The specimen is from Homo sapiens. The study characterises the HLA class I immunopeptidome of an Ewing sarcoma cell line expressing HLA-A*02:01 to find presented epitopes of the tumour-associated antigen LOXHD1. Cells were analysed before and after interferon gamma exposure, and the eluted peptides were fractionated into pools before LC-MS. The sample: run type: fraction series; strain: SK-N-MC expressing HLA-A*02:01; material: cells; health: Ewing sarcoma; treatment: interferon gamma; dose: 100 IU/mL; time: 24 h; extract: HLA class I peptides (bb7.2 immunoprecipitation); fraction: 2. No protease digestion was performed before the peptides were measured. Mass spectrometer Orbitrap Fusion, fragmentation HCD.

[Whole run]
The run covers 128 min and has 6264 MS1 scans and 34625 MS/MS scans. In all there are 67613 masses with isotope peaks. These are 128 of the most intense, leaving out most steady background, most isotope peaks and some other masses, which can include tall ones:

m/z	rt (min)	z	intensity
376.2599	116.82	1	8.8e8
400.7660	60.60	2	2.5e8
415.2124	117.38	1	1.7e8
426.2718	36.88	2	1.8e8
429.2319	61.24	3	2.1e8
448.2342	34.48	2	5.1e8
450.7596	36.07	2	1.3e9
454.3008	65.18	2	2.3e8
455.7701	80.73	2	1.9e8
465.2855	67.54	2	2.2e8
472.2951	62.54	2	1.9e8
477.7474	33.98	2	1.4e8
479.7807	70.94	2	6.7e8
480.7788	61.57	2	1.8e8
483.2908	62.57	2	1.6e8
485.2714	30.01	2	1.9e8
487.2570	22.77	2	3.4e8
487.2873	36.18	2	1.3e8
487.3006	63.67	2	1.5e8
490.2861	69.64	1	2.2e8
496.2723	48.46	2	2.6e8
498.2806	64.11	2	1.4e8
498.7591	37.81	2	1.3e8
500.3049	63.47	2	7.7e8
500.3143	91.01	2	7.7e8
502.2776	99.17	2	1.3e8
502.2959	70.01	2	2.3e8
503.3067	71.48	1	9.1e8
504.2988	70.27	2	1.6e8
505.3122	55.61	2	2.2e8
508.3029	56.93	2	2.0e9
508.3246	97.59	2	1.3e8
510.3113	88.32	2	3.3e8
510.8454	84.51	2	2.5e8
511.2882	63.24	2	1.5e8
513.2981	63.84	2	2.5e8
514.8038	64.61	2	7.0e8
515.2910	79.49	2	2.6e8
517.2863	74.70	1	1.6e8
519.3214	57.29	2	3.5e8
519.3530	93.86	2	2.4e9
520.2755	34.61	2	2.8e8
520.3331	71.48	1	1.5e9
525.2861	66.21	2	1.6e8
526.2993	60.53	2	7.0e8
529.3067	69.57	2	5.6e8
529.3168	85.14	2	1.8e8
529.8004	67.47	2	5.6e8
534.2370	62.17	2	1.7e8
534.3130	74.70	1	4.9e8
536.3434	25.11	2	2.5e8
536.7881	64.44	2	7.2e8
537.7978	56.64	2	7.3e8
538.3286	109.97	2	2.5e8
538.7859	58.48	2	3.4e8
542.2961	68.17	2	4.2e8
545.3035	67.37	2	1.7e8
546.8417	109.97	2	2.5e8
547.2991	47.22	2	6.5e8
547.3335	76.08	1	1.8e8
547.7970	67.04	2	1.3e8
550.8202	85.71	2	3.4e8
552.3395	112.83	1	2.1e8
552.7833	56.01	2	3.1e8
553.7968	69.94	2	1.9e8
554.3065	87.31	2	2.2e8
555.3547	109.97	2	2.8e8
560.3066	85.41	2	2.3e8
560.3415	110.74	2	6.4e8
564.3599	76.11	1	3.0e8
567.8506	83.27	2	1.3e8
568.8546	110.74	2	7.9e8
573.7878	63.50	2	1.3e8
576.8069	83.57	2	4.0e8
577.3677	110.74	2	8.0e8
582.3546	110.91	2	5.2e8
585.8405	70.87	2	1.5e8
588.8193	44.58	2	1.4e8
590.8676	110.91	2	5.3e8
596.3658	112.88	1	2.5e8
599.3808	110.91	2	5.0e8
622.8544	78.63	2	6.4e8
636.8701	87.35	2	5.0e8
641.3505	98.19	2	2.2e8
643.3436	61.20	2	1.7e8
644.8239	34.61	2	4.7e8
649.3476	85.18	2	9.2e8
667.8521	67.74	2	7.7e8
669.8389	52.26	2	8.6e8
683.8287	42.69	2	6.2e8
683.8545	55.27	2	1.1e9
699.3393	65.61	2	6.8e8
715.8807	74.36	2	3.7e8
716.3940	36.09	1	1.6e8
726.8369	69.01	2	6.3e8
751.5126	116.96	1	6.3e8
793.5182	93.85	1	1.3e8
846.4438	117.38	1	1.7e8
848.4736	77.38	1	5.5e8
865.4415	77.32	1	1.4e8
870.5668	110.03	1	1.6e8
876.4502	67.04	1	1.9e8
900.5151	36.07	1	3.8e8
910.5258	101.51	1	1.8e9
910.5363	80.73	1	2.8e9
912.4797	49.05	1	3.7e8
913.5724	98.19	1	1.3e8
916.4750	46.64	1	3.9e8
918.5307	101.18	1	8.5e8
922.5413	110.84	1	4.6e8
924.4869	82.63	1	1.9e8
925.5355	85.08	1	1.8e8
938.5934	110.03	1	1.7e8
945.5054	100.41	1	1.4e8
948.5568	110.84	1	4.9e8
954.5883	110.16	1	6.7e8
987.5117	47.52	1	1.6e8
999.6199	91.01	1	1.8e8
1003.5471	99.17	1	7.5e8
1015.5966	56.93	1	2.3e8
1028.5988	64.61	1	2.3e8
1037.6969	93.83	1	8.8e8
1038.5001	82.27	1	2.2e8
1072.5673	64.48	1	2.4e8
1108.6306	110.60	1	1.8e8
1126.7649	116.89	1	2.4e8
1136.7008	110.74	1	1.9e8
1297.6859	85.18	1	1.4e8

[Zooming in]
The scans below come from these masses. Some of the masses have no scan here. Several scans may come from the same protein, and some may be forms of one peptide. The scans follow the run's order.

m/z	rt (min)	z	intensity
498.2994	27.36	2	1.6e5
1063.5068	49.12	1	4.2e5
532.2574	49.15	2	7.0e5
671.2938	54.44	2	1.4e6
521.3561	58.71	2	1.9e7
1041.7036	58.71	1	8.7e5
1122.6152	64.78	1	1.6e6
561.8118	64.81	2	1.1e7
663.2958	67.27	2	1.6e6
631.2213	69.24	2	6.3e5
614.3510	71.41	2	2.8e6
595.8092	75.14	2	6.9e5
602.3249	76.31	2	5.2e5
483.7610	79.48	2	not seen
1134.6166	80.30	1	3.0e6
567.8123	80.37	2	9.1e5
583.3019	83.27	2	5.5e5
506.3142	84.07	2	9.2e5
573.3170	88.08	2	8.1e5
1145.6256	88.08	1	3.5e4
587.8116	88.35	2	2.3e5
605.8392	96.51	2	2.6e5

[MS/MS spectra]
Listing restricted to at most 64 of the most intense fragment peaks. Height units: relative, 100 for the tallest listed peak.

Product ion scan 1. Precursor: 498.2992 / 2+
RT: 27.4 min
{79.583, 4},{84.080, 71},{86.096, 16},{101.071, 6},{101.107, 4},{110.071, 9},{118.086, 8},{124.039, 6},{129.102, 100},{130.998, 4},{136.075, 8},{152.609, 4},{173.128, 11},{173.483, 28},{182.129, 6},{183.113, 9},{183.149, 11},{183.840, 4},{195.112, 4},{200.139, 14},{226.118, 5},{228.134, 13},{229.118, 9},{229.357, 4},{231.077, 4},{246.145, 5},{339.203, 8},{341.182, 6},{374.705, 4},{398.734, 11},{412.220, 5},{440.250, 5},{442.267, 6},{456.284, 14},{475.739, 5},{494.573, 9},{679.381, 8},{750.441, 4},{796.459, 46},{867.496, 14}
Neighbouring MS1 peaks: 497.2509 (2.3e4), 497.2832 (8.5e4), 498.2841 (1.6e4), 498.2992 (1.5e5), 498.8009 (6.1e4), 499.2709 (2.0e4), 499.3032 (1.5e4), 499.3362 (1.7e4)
Matched peaks: 118.086 y1 +V; 246.145 y2 +Q; 456.284 y4 +PI; 796.459 y7 +PDK; 398.734 y7^2; 867.496 y8 +A; 200.139 b2 +KA; 412.220 b4 +PD; 228.134 y2-H2O; 229.118 y2-NH3; 182.129 b2-H2O; 183.113 b2-NH3; 101.107 a1; 339.203 internal-PIQ; 341.182 internal-PDK; 679.381 internal-PDKPIQ; 84.080 imm K-NH3; 86.096 imm L/I; 101.071 imm Q
Peptide: KAPDKPIQV [very high, 99%]
Protein: [Pyruvate dehydrogenase (acetyl-transferring)] kinase isozyme 3, mitochondrial (PDK3, Q15120)

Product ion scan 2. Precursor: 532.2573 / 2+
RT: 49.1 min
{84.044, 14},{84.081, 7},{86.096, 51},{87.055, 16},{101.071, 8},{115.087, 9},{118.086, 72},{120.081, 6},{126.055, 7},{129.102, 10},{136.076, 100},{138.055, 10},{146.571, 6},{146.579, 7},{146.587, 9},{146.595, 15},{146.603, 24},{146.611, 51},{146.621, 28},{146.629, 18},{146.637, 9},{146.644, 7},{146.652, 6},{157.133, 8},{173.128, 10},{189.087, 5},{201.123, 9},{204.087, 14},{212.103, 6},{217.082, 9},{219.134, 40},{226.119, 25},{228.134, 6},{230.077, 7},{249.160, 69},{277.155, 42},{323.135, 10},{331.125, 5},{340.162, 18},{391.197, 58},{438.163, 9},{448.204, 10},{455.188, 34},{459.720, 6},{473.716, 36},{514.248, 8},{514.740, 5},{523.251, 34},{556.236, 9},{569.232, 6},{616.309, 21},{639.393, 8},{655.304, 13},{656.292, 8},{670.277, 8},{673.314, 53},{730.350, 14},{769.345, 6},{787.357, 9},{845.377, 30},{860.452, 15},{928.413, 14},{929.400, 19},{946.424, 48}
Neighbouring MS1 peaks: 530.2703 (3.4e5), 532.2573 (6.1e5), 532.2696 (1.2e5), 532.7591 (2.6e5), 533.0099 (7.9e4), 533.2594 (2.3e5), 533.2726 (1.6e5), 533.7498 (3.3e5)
Matched peaks: 118.086 y1 +V; 219.134 y2 +T; 448.204 y4 +ND; 673.314 y6 +PQ; 787.357 y7 +N; 277.155 b2 +YL; 391.197 b3 +N; 616.309 b5 +PQ; 730.350 b6 +N; 845.377 b7 +D; 946.424 b8 +T; 201.123 y2-H2O; 655.304 y6-H2O; 656.292 y6-NH3; 769.345 y7-H2O; 928.413 b8-H2O; 929.400 b8-NH3; 249.160 a2; 523.251 p-H2O^2; 189.087 internal-DT-CO; 212.103 internal-NP; 217.082 internal-DT; 226.119 internal-PQ; 228.134 internal-LN; 230.077 internal-ND; 331.125 internal-NDT; 340.162 internal-NPQ; 455.188 internal-PQND; 556.236 internal-PQNDT; 84.044 imm Q-NH3; 86.096 imm L/I; 87.055 imm N; 101.071 imm Q; 136.076 imm Y
Peptide: YLNPQNDTV [very high, 99%]
Protein: E3 ubiquitin-protein ligase TRIM37 (TRIM37, O94972)

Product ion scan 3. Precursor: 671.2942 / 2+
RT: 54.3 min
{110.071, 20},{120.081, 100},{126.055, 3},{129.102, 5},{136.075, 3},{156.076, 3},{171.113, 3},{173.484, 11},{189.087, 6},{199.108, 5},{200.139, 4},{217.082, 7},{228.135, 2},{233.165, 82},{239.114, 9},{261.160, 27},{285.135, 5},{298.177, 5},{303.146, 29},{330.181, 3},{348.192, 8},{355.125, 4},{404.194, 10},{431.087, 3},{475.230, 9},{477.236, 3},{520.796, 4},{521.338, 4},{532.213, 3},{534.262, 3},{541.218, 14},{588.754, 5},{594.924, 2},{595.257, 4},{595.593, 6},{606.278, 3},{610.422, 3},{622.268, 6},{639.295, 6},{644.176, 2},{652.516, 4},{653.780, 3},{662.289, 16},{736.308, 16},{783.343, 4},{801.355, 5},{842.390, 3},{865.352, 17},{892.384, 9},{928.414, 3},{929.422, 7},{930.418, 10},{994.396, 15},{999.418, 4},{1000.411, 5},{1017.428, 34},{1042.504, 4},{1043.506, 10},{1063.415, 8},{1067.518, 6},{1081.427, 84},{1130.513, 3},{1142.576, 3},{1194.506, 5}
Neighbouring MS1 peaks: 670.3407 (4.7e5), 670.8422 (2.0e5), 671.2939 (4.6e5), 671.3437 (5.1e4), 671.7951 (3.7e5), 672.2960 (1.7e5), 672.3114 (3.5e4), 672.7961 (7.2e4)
Matched peaks: 303.146 y2 +HF; 404.194 y3 +T; 475.230 y4 +A; 622.268 y5 +M[+15.9949]; 736.308 y6 +N; 865.352 y7 +E; 994.396 y8 +E; 1081.427 y9 +S; 541.218 y9^2; 1194.506 y10 +L; 261.160 b2 +FL; 348.192 b3 +S; 477.236 b4 +E; 606.278 b5 +E; 588.754 b10^2; 285.135 y2-H2O; 801.355 y7-CH4SO; 1017.428 y9-CH4SO; 1063.415 y9-H2O; 532.213 y9-H2O^2; 1130.513 y10-CH4SO; 330.181 b3-H2O; 233.165 a2; 639.295 p-CH4SO^2; 662.289 p-H2O^2; 189.087 internal-SE-CO; 217.082 internal-SE; 239.114 internal-TH; 110.071 imm H; 120.081 imm F
Peptide: FLSEENM[+15.9949]ATHF [very high, 99%]
Protein: Host cell factor C1 regulator 1 (HCFC1R1, Q9NWW0)

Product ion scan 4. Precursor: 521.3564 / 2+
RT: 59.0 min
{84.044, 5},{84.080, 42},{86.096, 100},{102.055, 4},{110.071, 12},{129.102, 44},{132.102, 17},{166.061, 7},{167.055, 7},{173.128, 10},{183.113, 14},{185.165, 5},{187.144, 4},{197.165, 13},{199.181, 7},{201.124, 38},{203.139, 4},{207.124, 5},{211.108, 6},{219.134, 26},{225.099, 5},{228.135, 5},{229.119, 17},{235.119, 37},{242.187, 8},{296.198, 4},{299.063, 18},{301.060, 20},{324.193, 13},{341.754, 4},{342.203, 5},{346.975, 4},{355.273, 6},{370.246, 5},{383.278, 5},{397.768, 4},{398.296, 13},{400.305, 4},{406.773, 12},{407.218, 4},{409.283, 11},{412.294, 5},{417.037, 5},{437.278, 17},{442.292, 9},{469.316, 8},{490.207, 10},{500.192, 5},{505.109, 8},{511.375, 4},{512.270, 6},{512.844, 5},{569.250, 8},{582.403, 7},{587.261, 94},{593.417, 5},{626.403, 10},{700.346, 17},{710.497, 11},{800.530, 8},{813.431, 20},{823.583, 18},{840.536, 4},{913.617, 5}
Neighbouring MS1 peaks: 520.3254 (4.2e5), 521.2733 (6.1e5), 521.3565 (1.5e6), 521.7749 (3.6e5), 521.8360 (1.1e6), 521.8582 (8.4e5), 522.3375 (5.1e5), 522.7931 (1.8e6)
Matched peaks: 132.102 y1 +L; 219.134 y2 +S; 800.530 y7; 913.617 y8 +I; 242.187 b2 +KI; 355.273 b3 +L; 710.497 b6 +KQV; 823.583 b7 +I; 412.294 b7^2; 201.124 y2-H2O; 593.417 b5-H2O; 512.844 p-NH3^2; 370.246 internal-LKQ; 469.316 internal-LKQV; 84.044 imm Q-NH3; 84.080 imm K-NH3; 86.096 imm L/I
Peptide: KILKQVISL [high, 95%]
Protein: DNA mismatch repair protein Msh6 (MSH6, P52701)
Likely also present: RLIKDTLAL (2+), giving 203.139 y2; 383.278 b3; 511.375 b4; 626.403 b5; 840.536 b7

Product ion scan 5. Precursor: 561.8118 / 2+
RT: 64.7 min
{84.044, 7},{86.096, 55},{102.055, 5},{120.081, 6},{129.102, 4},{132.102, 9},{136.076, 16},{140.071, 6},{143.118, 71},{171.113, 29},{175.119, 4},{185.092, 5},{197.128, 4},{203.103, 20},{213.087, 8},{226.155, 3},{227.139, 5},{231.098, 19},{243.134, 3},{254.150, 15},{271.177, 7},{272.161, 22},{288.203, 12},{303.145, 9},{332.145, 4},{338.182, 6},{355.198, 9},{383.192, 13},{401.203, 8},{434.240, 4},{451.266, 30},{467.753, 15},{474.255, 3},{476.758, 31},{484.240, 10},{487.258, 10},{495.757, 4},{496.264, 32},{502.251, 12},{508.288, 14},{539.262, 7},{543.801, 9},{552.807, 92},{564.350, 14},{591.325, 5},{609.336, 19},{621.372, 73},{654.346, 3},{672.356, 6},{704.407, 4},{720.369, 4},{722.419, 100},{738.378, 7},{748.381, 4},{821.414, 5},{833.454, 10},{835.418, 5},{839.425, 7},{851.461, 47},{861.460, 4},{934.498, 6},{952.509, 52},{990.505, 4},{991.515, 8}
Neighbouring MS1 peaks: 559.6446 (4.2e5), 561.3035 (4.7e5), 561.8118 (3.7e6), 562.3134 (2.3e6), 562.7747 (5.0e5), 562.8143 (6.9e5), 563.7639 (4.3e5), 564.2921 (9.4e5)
Matched peaks: 132.102 y1 +I; 288.203 y2 +R; 451.266 y3 +Y; 564.350 y4 +L; 621.372 y5 +G; 722.419 y6 +T; 851.461 y7 +E; 952.509 y8 +T; 476.758 y8^2; 171.113 b2 +GL; 272.161 b3 +T; 401.203 b4 +E; 502.251 b5 +T; 672.356 b7 +GL; 835.418 b8 +Y; 991.515 b9 +R; 496.264 b9^2; 271.177 y2-NH3; 434.240 y3-NH3; 704.407 y6-H2O; 833.454 y7-H2O; 934.498 y8-H2O; 467.753 y8-H2O^2; 254.150 b3-H2O; 383.192 b4-H2O; 484.240 b5-H2O; 654.346 b7-H2O; 487.258 b9-H2O^2; 143.118 a2; 474.255 a5; 552.807 p-H2O^2; 203.103 internal-TE-CO; 213.087 internal-TE-H2O; 231.098 internal-TE; 332.145 internal-TET; 84.044 imm E-H2O; 86.096 imm L/I; 102.055 imm E; 136.076 imm Y
Peptide: GLTETGLYRI [very high, 99%]
Protein: Rac GTPase-activating protein 1 (RACGAP1, Q9H0H5)

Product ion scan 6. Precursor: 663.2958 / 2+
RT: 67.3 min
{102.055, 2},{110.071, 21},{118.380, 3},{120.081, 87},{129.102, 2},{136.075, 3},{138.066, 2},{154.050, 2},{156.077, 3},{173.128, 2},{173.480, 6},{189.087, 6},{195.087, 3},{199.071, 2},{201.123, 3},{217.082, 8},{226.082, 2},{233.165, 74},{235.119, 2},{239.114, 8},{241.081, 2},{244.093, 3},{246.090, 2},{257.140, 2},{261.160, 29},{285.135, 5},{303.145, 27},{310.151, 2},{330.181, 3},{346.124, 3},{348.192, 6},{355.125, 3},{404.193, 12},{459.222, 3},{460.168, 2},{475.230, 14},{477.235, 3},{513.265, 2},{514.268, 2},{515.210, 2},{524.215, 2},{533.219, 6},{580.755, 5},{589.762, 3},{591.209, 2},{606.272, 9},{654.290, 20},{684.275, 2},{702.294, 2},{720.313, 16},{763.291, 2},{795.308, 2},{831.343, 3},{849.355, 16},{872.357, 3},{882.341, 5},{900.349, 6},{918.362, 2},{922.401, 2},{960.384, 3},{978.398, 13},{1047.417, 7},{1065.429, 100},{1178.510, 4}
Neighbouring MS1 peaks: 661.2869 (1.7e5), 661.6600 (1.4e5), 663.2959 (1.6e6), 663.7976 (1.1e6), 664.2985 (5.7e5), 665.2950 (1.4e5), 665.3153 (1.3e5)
Relative to scan 3, the neutral mass is about 16.00 Da lighter. Recurring here: scan 3's b2, b3, b4, b5, y2, y3 and y4. Shifted by that mass, divided by the ion's charge: that scan's b10^2 to 580.755, y7 to 849.355, y8 to 978.398, y9 to 1065.429, y9^2 to 533.219.
Matched peaks: 303.145 y2 +HF; 404.193 y3 +T; 475.230 y4 +A; 849.355 y7 +ENM; 978.398 y8 +E; 1065.429 y9 +S; 533.219 y9^2; 1178.510 y10 +L; 589.762 y10^2; 261.160 b2 +FL; 348.192 b3 +S; 477.235 b4 +E; 606.272 b5 +E; 720.313 b6 +N; 922.401 b8 +MA; 580.755 b10^2 +TH; 285.135 y2-H2O; 831.343 y7-H2O; 960.384 y8-H2O; 1047.417 y9-H2O; 524.215 y9-H2O^2; 330.181 b3-H2O; 459.222 b4-H2O; 233.165 a2; 654.290 p-H2O^2; 173.128 internal-LS-CO; 189.087 internal-SE-CO; 199.071 internal-SE-H2O; 201.123 internal-LS; 217.082 internal-SE; 226.082 internal-EN-H2O; 239.114 internal-TH; 244.093 internal-EN; 246.090 internal-NM; 310.151 internal-ATH; 346.124 internal-SEE; 460.168 internal-SEEN; 102.055 imm E; 110.071 imm H; 120.081 imm F
Peptide: FLSEENMATHF [very high, 99%]
Protein: Host cell factor C1 regulator 1 (HCFC1R1, Q9NWW0)

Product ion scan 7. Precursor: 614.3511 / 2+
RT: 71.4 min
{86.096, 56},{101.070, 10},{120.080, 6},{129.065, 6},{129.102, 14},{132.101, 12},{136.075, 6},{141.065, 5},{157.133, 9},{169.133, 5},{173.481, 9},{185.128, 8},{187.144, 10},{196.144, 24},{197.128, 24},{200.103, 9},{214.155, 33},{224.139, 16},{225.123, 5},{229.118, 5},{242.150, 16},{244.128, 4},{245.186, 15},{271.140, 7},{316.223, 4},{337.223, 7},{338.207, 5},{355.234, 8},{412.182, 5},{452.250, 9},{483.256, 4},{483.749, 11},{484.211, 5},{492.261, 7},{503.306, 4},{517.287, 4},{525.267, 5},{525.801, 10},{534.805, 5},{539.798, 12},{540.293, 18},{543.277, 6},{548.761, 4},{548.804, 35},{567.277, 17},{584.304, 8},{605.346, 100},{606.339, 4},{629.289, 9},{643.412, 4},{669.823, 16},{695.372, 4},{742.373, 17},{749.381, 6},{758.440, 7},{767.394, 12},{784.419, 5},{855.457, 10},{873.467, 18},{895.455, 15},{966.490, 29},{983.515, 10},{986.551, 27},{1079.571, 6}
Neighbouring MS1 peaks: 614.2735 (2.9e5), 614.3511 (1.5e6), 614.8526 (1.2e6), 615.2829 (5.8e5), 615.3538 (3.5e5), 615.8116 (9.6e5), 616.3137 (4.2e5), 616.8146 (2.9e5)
Matched peaks: 132.101 y1 +L; 245.186 y2 +L; 316.223 y3 +A; 643.412 y6 +KAQ; 758.440 y7 +D; 873.467 y8 +D; 986.551 y9 +L; 242.150 b2 +QL; 355.234 b3 +L; 784.419 b7; 983.515 b9 +QA; 492.261 b9^2; 548.804 b10^2 +L; 855.457 y8-H2O; 224.139 b2-H2O; 225.123 b2-NH3; 337.223 b3-H2O; 338.207 b3-NH3; 452.250 b4-H2O; 567.277 b5-H2O; 695.372 b6-H2O; 767.394 b7-NH3; 895.455 b8-NH3; 966.490 b9-NH3; 483.256 b9-H2O^2; 483.749 b9-NH3^2; 1079.571 b10-NH3; 539.798 b10-H2O^2; 540.293 b10-NH3^2; 101.070 a1; 214.155 a2; 605.346 p-H2O^2; 157.133 internal-AL-CO; 185.128 internal-AL; 200.103 internal-AQ; 229.118 internal-LD; 244.128 internal-DK; 271.140 internal-AQA; 86.096 imm L/I
Peptide: QLLDDKAQALL [very high, 99%]
Protein: Separin (ESPL1, Q14674)

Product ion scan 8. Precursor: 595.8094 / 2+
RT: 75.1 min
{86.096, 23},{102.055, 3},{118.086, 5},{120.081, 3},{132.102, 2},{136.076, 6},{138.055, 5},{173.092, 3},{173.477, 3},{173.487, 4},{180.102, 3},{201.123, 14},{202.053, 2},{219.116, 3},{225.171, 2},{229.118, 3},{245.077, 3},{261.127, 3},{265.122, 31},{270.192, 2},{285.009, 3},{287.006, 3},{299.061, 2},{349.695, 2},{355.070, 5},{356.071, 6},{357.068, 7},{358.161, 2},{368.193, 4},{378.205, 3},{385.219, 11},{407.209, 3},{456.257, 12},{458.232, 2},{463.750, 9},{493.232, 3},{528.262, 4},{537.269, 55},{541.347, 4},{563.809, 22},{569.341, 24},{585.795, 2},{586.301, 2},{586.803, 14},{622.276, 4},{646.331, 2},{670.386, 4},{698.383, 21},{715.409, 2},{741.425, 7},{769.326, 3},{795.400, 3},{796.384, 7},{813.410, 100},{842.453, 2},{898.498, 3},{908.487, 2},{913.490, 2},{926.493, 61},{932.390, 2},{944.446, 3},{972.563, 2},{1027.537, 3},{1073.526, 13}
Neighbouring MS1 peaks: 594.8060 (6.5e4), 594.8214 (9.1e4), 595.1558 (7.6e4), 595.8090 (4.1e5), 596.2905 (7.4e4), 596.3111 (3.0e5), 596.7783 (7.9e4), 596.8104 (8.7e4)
Matched peaks: 118.086 y1 +V; 265.122 y2 +M[+15.9949]; 378.205 y3 +L; 493.232 y4 +D; 622.276 y5 +E; 270.192 b2 +RL; 385.219 b3 +D; 456.257 b4 +A; 569.341 b5 +I; 698.383 b6 +E; 349.695 b6^2; 813.410 b7 +D; 407.209 b7^2; 926.493 b8 +L; 463.750 b8^2; 1073.526 b9 +M[+15.9949]; 537.269 b9^2; 201.123 y2-CH4SO; 368.193 b3-NH3; 795.400 b7-H2O; 796.384 b7-NH3; 908.487 b8-H2O; 528.262 b9-H2O^2; 541.347 a5; 670.386 a6; 898.498 a8; 563.809 p-CH4SO^2; 586.803 p-H2O^2; 229.118 internal-LD; 245.077 internal-ED; 261.127 internal-LM[+15.9949]; 358.161 internal-IED; 86.096 imm L/I; 102.055 imm E
Peptide: RLDAIEDLM[+15.9949]V [very high, 99%]
Protein: DNA mismatch repair protein Msh6 (MSH6, P52701)

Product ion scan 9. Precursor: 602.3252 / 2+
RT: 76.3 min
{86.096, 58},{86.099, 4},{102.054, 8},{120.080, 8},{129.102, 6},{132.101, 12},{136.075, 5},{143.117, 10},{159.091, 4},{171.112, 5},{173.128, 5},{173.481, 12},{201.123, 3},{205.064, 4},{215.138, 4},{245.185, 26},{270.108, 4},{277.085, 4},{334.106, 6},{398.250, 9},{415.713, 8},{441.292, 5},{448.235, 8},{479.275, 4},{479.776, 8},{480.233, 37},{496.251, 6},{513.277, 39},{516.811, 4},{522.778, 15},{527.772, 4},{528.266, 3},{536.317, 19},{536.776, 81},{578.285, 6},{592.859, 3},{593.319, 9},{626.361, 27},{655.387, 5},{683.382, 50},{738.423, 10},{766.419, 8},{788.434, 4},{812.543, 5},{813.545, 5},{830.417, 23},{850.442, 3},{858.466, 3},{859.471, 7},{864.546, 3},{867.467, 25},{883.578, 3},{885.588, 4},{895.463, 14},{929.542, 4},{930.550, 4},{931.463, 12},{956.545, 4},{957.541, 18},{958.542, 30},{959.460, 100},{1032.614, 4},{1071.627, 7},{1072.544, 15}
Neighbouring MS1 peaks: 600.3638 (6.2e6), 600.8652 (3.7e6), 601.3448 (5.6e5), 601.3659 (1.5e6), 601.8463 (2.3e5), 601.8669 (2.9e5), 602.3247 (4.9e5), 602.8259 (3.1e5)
Matched peaks: 132.101 y1 +L; 245.185 y2 +L; 578.285 y5 +GM[+15.9949]E; 398.250 b3 +RLQ; 513.277 b4 +D; 626.361 b5 +L; 683.382 b6 +G; 830.417 b7 +M[+15.9949]; 415.713 b7^2; 959.460 b8 +E; 480.233 b8^2; 1072.544 b9 +L; 536.776 b9^2; 496.251 b4-NH3; 766.419 b7-CH4SO; 895.463 b8-CH4SO; 527.772 b9-H2O^2; 528.266 b9-NH3^2; 655.387 a6; 931.463 a8; 593.319 p-H2O^2; 143.117 internal-LG-CO; 171.112 internal-LG; 205.064 internal-GM[+15.9949]; 277.085 internal-M[+15.9949]E; 334.106 internal-GM[+15.9949]E; 86.096 imm L/I; 102.054 imm E
Peptide: RLQDLGM[+15.9949]ELL [very high, 99%]
Protein: E3 ubiquitin-protein ligase TRIM37 (TRIM37, O94972)

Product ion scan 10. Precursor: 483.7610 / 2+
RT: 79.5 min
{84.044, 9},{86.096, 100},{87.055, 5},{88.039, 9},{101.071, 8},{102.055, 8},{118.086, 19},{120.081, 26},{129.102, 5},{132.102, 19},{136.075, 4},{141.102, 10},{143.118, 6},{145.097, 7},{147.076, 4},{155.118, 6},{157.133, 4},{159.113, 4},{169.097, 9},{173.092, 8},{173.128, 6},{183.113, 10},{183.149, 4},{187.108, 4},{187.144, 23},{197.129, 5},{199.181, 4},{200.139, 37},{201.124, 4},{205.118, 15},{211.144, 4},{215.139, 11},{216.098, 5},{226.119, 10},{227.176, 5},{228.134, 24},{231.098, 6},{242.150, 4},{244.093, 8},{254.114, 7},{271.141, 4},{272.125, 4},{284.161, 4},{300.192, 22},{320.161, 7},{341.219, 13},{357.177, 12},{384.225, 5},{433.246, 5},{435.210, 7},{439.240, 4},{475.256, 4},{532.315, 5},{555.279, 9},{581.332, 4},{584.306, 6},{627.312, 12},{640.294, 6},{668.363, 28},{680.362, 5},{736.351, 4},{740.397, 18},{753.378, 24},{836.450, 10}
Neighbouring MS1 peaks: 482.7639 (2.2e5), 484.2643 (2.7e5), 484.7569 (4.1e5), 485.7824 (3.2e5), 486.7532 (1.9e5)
Matched peaks: 118.086 y1 +V; 205.118 y2 +S; 435.210 y4 +TE; 173.092 b2 +TA; 320.161 b3 +F; 433.246 b4 +L; 532.315 b5 +V; 187.108 y2-H2O; 145.097 a2; 84.044 imm E-H2O; 86.096 imm L/I; 102.055 imm E; 120.081 imm F
Peptide: TAFLVTESV [very high, 99%]
Protein: Separin (ESPL1, Q14674)

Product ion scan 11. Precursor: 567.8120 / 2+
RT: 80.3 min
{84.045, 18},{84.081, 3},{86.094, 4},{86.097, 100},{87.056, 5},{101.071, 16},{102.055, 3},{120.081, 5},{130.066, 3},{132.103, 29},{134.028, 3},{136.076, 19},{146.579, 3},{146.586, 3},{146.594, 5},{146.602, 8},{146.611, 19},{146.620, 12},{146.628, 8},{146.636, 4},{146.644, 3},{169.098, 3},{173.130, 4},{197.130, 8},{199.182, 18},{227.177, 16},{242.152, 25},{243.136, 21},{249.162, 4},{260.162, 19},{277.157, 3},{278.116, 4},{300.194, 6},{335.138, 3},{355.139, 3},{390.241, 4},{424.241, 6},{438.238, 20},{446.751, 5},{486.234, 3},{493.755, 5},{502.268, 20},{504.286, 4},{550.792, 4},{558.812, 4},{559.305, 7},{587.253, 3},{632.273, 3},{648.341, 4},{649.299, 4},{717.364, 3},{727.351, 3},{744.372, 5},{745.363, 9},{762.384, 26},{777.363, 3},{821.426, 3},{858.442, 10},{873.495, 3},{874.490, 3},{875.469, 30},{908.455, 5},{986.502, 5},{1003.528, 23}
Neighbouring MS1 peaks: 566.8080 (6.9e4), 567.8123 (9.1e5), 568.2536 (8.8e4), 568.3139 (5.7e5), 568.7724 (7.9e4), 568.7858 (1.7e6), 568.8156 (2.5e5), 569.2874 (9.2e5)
Matched peaks: 132.103 y1 +L; 260.162 y2 +Q; 908.455 y8; 227.177 b2 +IL; 390.241 b3 +Y; 504.286 b4 +N; 648.341 b6 +GS; 762.384 b7 +N; 875.469 b8 +I; 1003.528 b9 +Q; 242.152 y2-H2O; 243.136 y2-NH3; 744.372 b7-H2O; 745.363 b7-NH3; 858.442 b8-NH3; 986.502 b9-NH3; 199.182 a2; 558.812 p-H2O^2; 559.305 p-NH3^2; 249.162 internal-LY-CO; 277.157 internal-LY; 278.116 internal-YN; 335.138 internal-YNG; 84.045 imm Q-NH3; 86.097 imm L/I; 87.056 imm N; 101.071 imm Q; 136.076 imm Y
Peptide: ILYNGSNIQL [very high, 99%]
Protein: KAT8 regulatory NSL complex subunit 1-like protein (KANSL1L, A0AUZ9)

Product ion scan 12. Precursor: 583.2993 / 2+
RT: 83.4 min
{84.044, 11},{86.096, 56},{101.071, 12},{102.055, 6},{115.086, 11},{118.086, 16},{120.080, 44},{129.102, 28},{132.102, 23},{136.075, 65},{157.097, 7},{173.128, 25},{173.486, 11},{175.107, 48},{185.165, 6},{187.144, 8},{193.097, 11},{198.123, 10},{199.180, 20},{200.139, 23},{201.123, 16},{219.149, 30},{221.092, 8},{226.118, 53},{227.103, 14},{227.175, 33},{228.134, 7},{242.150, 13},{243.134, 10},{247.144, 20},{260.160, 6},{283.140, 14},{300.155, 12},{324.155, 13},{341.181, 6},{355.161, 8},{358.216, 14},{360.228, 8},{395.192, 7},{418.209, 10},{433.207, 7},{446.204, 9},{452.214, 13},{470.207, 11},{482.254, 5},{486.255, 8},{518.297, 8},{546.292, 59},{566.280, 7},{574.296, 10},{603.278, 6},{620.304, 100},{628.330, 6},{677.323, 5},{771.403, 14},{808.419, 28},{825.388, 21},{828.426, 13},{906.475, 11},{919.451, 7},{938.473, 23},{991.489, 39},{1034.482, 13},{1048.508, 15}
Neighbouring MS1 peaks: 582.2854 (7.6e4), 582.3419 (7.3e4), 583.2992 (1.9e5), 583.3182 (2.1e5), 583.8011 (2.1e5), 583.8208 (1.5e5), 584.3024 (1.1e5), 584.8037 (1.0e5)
Matched peaks: 118.086 y1 +V; 175.107 y2 +G; 395.192 y4 +GY; 620.304 y6 +PQ; 919.451 y9 +LGE; 247.144 b2 +FV; 360.228 b3 +L; 546.292 b5 +GE; 771.403 b7 +PQ; 828.426 b8 +G; 991.489 b9 +Y; 1048.508 b10 +G; 157.097 y2-H2O; 603.278 y6-NH3; 219.149 a2; 518.297 a5; 574.296 p-H2O^2; 193.097 internal-GY-CO; 198.123 internal-PQ-CO; 221.092 internal-GY; 226.118 internal-PQ; 227.103 internal-EP; 283.140 internal-PQG; 300.155 internal-LGE; 355.161 internal-EPQ; 446.204 internal-PQGY; 84.044 imm E-H2O; 86.096 imm L/I; 101.071 imm Q; 102.055 imm E; 120.080 imm F; 136.075 imm Y
Peptide: FVLGEPQGYGV [very high, 99%]
Protein: MORN repeat-containing protein 1 (MORN1, Q5T089)

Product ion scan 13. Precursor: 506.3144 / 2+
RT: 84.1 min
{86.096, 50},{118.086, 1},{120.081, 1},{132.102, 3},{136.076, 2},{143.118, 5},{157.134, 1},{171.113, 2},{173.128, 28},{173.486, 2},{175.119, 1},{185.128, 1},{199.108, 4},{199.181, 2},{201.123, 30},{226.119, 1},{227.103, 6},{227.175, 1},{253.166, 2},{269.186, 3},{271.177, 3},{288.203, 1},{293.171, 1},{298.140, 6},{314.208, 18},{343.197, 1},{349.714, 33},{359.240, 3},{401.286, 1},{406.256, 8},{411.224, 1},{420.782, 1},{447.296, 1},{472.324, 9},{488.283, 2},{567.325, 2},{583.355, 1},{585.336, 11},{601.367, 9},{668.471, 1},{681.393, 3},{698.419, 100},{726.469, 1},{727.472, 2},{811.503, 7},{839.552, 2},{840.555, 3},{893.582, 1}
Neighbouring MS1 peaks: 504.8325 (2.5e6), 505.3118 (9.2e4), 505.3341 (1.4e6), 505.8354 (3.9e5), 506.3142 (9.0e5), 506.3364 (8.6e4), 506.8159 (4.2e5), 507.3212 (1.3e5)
Matched peaks: 132.102 y1 +L; 288.203 y2 +R; 401.286 y3 +L; 472.324 y4 +A; 601.367 y5 +E; 698.419 y6 +P; 349.714 y6^2; 811.503 y7 +I; 406.256 y7^2; 201.123 b2 +SL; 314.208 b3 +I; 271.177 y2-NH3; 583.355 y5-H2O; 681.393 y6-NH3; 173.128 a2; 157.134 internal-AL-CO; 185.128 internal-AL; 199.108 internal-PE-CO; 199.181 internal-LI-CO; 227.103 internal-PE; 227.175 internal-LI; 298.140 internal-PEA; 411.224 internal-IPEA; 567.325 internal-PEALR; 86.096 imm L/I
Peptide: SLIPEALRL [very high, 99%]
Protein: Host cell factor C1 regulator 1 (HCFC1R1, Q9NWW0)

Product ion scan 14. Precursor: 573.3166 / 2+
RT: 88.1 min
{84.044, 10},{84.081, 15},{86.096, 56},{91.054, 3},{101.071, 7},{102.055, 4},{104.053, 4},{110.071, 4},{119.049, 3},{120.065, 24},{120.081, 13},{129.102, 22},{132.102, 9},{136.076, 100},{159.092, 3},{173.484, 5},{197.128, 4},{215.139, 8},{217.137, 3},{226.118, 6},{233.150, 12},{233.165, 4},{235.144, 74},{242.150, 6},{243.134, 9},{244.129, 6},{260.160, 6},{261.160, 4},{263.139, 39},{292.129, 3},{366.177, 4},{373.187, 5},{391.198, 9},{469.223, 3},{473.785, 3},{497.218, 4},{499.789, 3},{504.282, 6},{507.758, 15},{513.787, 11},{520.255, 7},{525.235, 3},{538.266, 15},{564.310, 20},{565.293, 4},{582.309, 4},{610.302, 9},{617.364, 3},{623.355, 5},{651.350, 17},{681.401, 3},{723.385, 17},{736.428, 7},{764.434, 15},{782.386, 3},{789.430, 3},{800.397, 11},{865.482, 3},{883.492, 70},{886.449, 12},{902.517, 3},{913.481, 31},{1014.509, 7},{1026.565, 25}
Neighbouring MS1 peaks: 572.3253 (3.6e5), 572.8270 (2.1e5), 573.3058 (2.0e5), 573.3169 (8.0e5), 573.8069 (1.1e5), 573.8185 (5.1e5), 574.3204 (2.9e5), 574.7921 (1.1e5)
Matched peaks: 120.065 y1 +T; 233.150 y2 +L; 736.428 y6; 883.492 y7 +F; 263.139 b2 +YV; 525.235 b4 +FD; 800.397 b6 +KF; 913.481 b7 +I; 1026.565 b8 +L; 513.787 b8^2; 102.055 y1-H2O; 215.139 y2-H2O; 865.482 y7-H2O; 782.386 b6-H2O; 235.144 a2; 564.310 p-H2O^2; 233.165 internal-FI-CO; 244.129 internal-DK; 261.160 internal-FI; 391.198 internal-FDK; 504.282 internal-DKFI; 538.266 internal-FDKF; 84.081 imm K-NH3; 86.096 imm L/I; 120.081 imm F; 136.076 imm Y
Peptide: YVFDKFILT [very high, 99%]
Protein: Terminal uridylyltransferase 4 (TUT4, Q5TAX3)

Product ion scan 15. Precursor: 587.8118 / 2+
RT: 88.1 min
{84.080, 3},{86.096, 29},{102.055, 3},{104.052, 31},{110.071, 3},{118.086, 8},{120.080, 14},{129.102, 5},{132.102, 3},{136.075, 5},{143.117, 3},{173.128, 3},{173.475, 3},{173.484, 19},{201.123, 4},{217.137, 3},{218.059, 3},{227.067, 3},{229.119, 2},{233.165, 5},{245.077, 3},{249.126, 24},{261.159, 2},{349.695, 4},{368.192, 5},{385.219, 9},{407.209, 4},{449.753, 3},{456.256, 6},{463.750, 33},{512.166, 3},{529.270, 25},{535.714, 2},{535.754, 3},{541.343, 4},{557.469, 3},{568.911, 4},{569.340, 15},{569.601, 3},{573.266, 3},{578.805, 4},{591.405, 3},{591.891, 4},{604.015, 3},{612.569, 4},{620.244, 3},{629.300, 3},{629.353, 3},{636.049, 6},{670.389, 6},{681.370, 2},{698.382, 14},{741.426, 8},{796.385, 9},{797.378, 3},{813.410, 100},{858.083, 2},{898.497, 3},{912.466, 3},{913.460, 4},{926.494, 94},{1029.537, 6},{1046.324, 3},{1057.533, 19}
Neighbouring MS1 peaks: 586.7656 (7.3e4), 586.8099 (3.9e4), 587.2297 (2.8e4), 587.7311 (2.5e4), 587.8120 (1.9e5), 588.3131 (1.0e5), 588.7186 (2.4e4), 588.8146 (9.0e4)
Compared with scan 8, the neutral mass is about 16.00 Da lighter. Shared peaks include that scan's b5, b6, b6^2, b7, b7^2, b8, b8^2 and y1. Shifted by that mass, divided by the ion's charge: that scan's b9 to 1057.533, b9^2 to 529.270, y2 to 249.126.
Matched peaks: 118.086 y1 +V; 249.126 y2 +M; 385.219 b3 +RLD; 456.256 b4 +A; 569.340 b5 +I; 698.382 b6 +E; 349.695 b6^2; 813.410 b7 +D; 407.209 b7^2; 926.494 b8 +L; 463.750 b8^2; 1057.533 b9 +M; 529.270 b9^2; 368.192 b3-NH3; 796.385 b7-NH3; 541.343 a5; 670.389 a6; 898.497 a8; 1029.537 a9; 578.805 p-H2O^2; 201.123 internal-LD-CO; 227.067 internal-ED-H2O; 229.119 internal-LD; 245.077 internal-ED; 86.096 imm L/I; 102.055 imm E; 104.052 imm M
Peptide: RLDAIEDLMV [very high, 99%]
Protein: DNA mismatch repair protein Msh6 (MSH6, P52701)

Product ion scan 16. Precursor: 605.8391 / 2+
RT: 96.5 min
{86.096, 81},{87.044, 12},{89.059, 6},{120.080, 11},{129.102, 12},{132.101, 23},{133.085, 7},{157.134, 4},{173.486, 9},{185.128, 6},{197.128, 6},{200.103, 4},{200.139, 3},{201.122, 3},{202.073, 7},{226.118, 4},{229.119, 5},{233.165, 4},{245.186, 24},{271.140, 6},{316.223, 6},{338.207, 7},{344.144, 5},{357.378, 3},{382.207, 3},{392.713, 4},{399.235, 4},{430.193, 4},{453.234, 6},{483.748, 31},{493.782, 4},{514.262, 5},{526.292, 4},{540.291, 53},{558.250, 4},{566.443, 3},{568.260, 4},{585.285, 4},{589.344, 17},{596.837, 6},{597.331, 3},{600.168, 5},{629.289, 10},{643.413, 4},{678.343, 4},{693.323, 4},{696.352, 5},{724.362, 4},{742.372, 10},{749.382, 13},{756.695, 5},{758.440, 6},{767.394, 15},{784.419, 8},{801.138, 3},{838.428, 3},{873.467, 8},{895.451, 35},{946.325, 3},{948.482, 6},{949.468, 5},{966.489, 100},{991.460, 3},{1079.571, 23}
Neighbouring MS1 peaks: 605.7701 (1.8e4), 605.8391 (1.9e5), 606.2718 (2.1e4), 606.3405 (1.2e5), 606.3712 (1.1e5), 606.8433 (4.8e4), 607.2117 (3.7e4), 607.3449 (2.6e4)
Against scan 7, the neutral mass is about 17.02 Da lighter. Recurring here: scan 7's y1, y2, y3, y6, y7 and y8. Moved by the same mass, divided by the ion's charge: scan 7's b3 to 338.207, b7 to 767.394, b9 to 966.489, b9^2 to 483.748, b10^2 to 540.291.
Matched peaks: 132.101 y1 +L; 245.186 y2 +L; 316.223 y3 +A; 643.413 y6 +KAQ; 758.440 y7 +D; 873.467 y8 +D; 493.782 y9^2 +L; 338.207 b3 +[-17.0265]-QLL; 453.234 b4 +D; 568.260 b5 +D; 696.352 b6 +K; 767.394 b7 +A; 895.451 b8 +Q; 966.489 b9 +A; 483.748 b9^2; 1079.571 b10 +L; 540.291 b10^2; 678.343 b6-H2O; 749.382 b7-H2O; 948.482 b9-H2O; 949.468 b9-NH3; 197.128 a2; 596.837 p-H2O^2; 157.134 internal-AL-CO; 185.128 internal-AL; 200.103 internal-AQ; 200.139 internal-KA; 201.122 internal-LD-CO; 229.119 internal-LD; 271.140 internal-AQA; 344.144 internal-LDD; 399.235 internal-KAQA; 430.193 internal-DDKA; 86.096 imm L/I
Peptide: [-17.0265]-QLLDDKAQALL [very high, 99%]
Protein: Separin (ESPL1, Q14674)

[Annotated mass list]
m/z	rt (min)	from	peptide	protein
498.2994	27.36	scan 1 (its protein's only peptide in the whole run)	KAPDKPIQV	PDK3 (rests on one peptide)
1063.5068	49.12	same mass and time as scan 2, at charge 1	YLNPQNDTV	TRIM37
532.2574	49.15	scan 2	YLNPQNDTV	TRIM37
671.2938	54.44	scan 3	FLSEENM[+15.9949]ATHF	HCFC1R1
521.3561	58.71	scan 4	KILKQVISL	MSH6
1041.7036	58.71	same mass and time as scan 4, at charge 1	KILKQVISL	MSH6
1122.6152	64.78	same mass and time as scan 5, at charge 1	GLTETGLYRI	RACGAP1
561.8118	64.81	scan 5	GLTETGLYRI	RACGAP1
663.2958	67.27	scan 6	FLSEENMATHF	HCFC1R1
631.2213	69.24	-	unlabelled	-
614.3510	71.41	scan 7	QLLDDKAQALL	ESPL1
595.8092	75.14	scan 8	RLDAIEDLM[+15.9949]V	MSH6
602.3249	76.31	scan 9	RLQDLGM[+15.9949]ELL	TRIM37
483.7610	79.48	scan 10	TAFLVTESV	ESPL1
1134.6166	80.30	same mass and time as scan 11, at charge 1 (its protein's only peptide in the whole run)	ILYNGSNIQL	KANSL1L (rests on one peptide)
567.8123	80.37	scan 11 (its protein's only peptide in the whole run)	ILYNGSNIQL	KANSL1L (rests on one peptide)
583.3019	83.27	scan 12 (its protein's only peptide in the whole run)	FVLGEPQGYGV	MORN1 (rests on one peptide)
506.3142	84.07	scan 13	SLIPEALRL	HCFC1R1
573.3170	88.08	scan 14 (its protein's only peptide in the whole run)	YVFDKFILT	TUT4 (rests on one peptide)
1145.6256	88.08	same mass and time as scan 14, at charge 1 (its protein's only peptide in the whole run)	YVFDKFILT	TUT4 (rests on one peptide)
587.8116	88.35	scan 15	RLDAIEDLMV	MSH6
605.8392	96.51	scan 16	[-17.0265]-QLLDDKAQALL	ESPL1

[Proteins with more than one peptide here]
- Scans 2 and 9: 2 peptides of E3 ubiquitin-protein ligase TRIM37 (TRIM37, O94972). These scans cover residues 389-397 and 731-740 of its 964 residues.
- Scans 3, 6 and 13: 2 peptides of Host cell factor C1 regulator 1 (HCFC1R1, Q9NWW0). These scans cover residues 58-68 and 108-116 of its 138 residues.
- Scans 4, 8 and 15: 2 peptides of DNA mismatch repair protein Msh6 (MSH6, P52701). These scans cover residues 791-800 and 885-893 of its 1360 residues.
- Scans 7, 10 and 16: 2 peptides of Separin (ESPL1, Q14674). These scans cover residues 672-682 and 1616-1624 of its 2120 residues.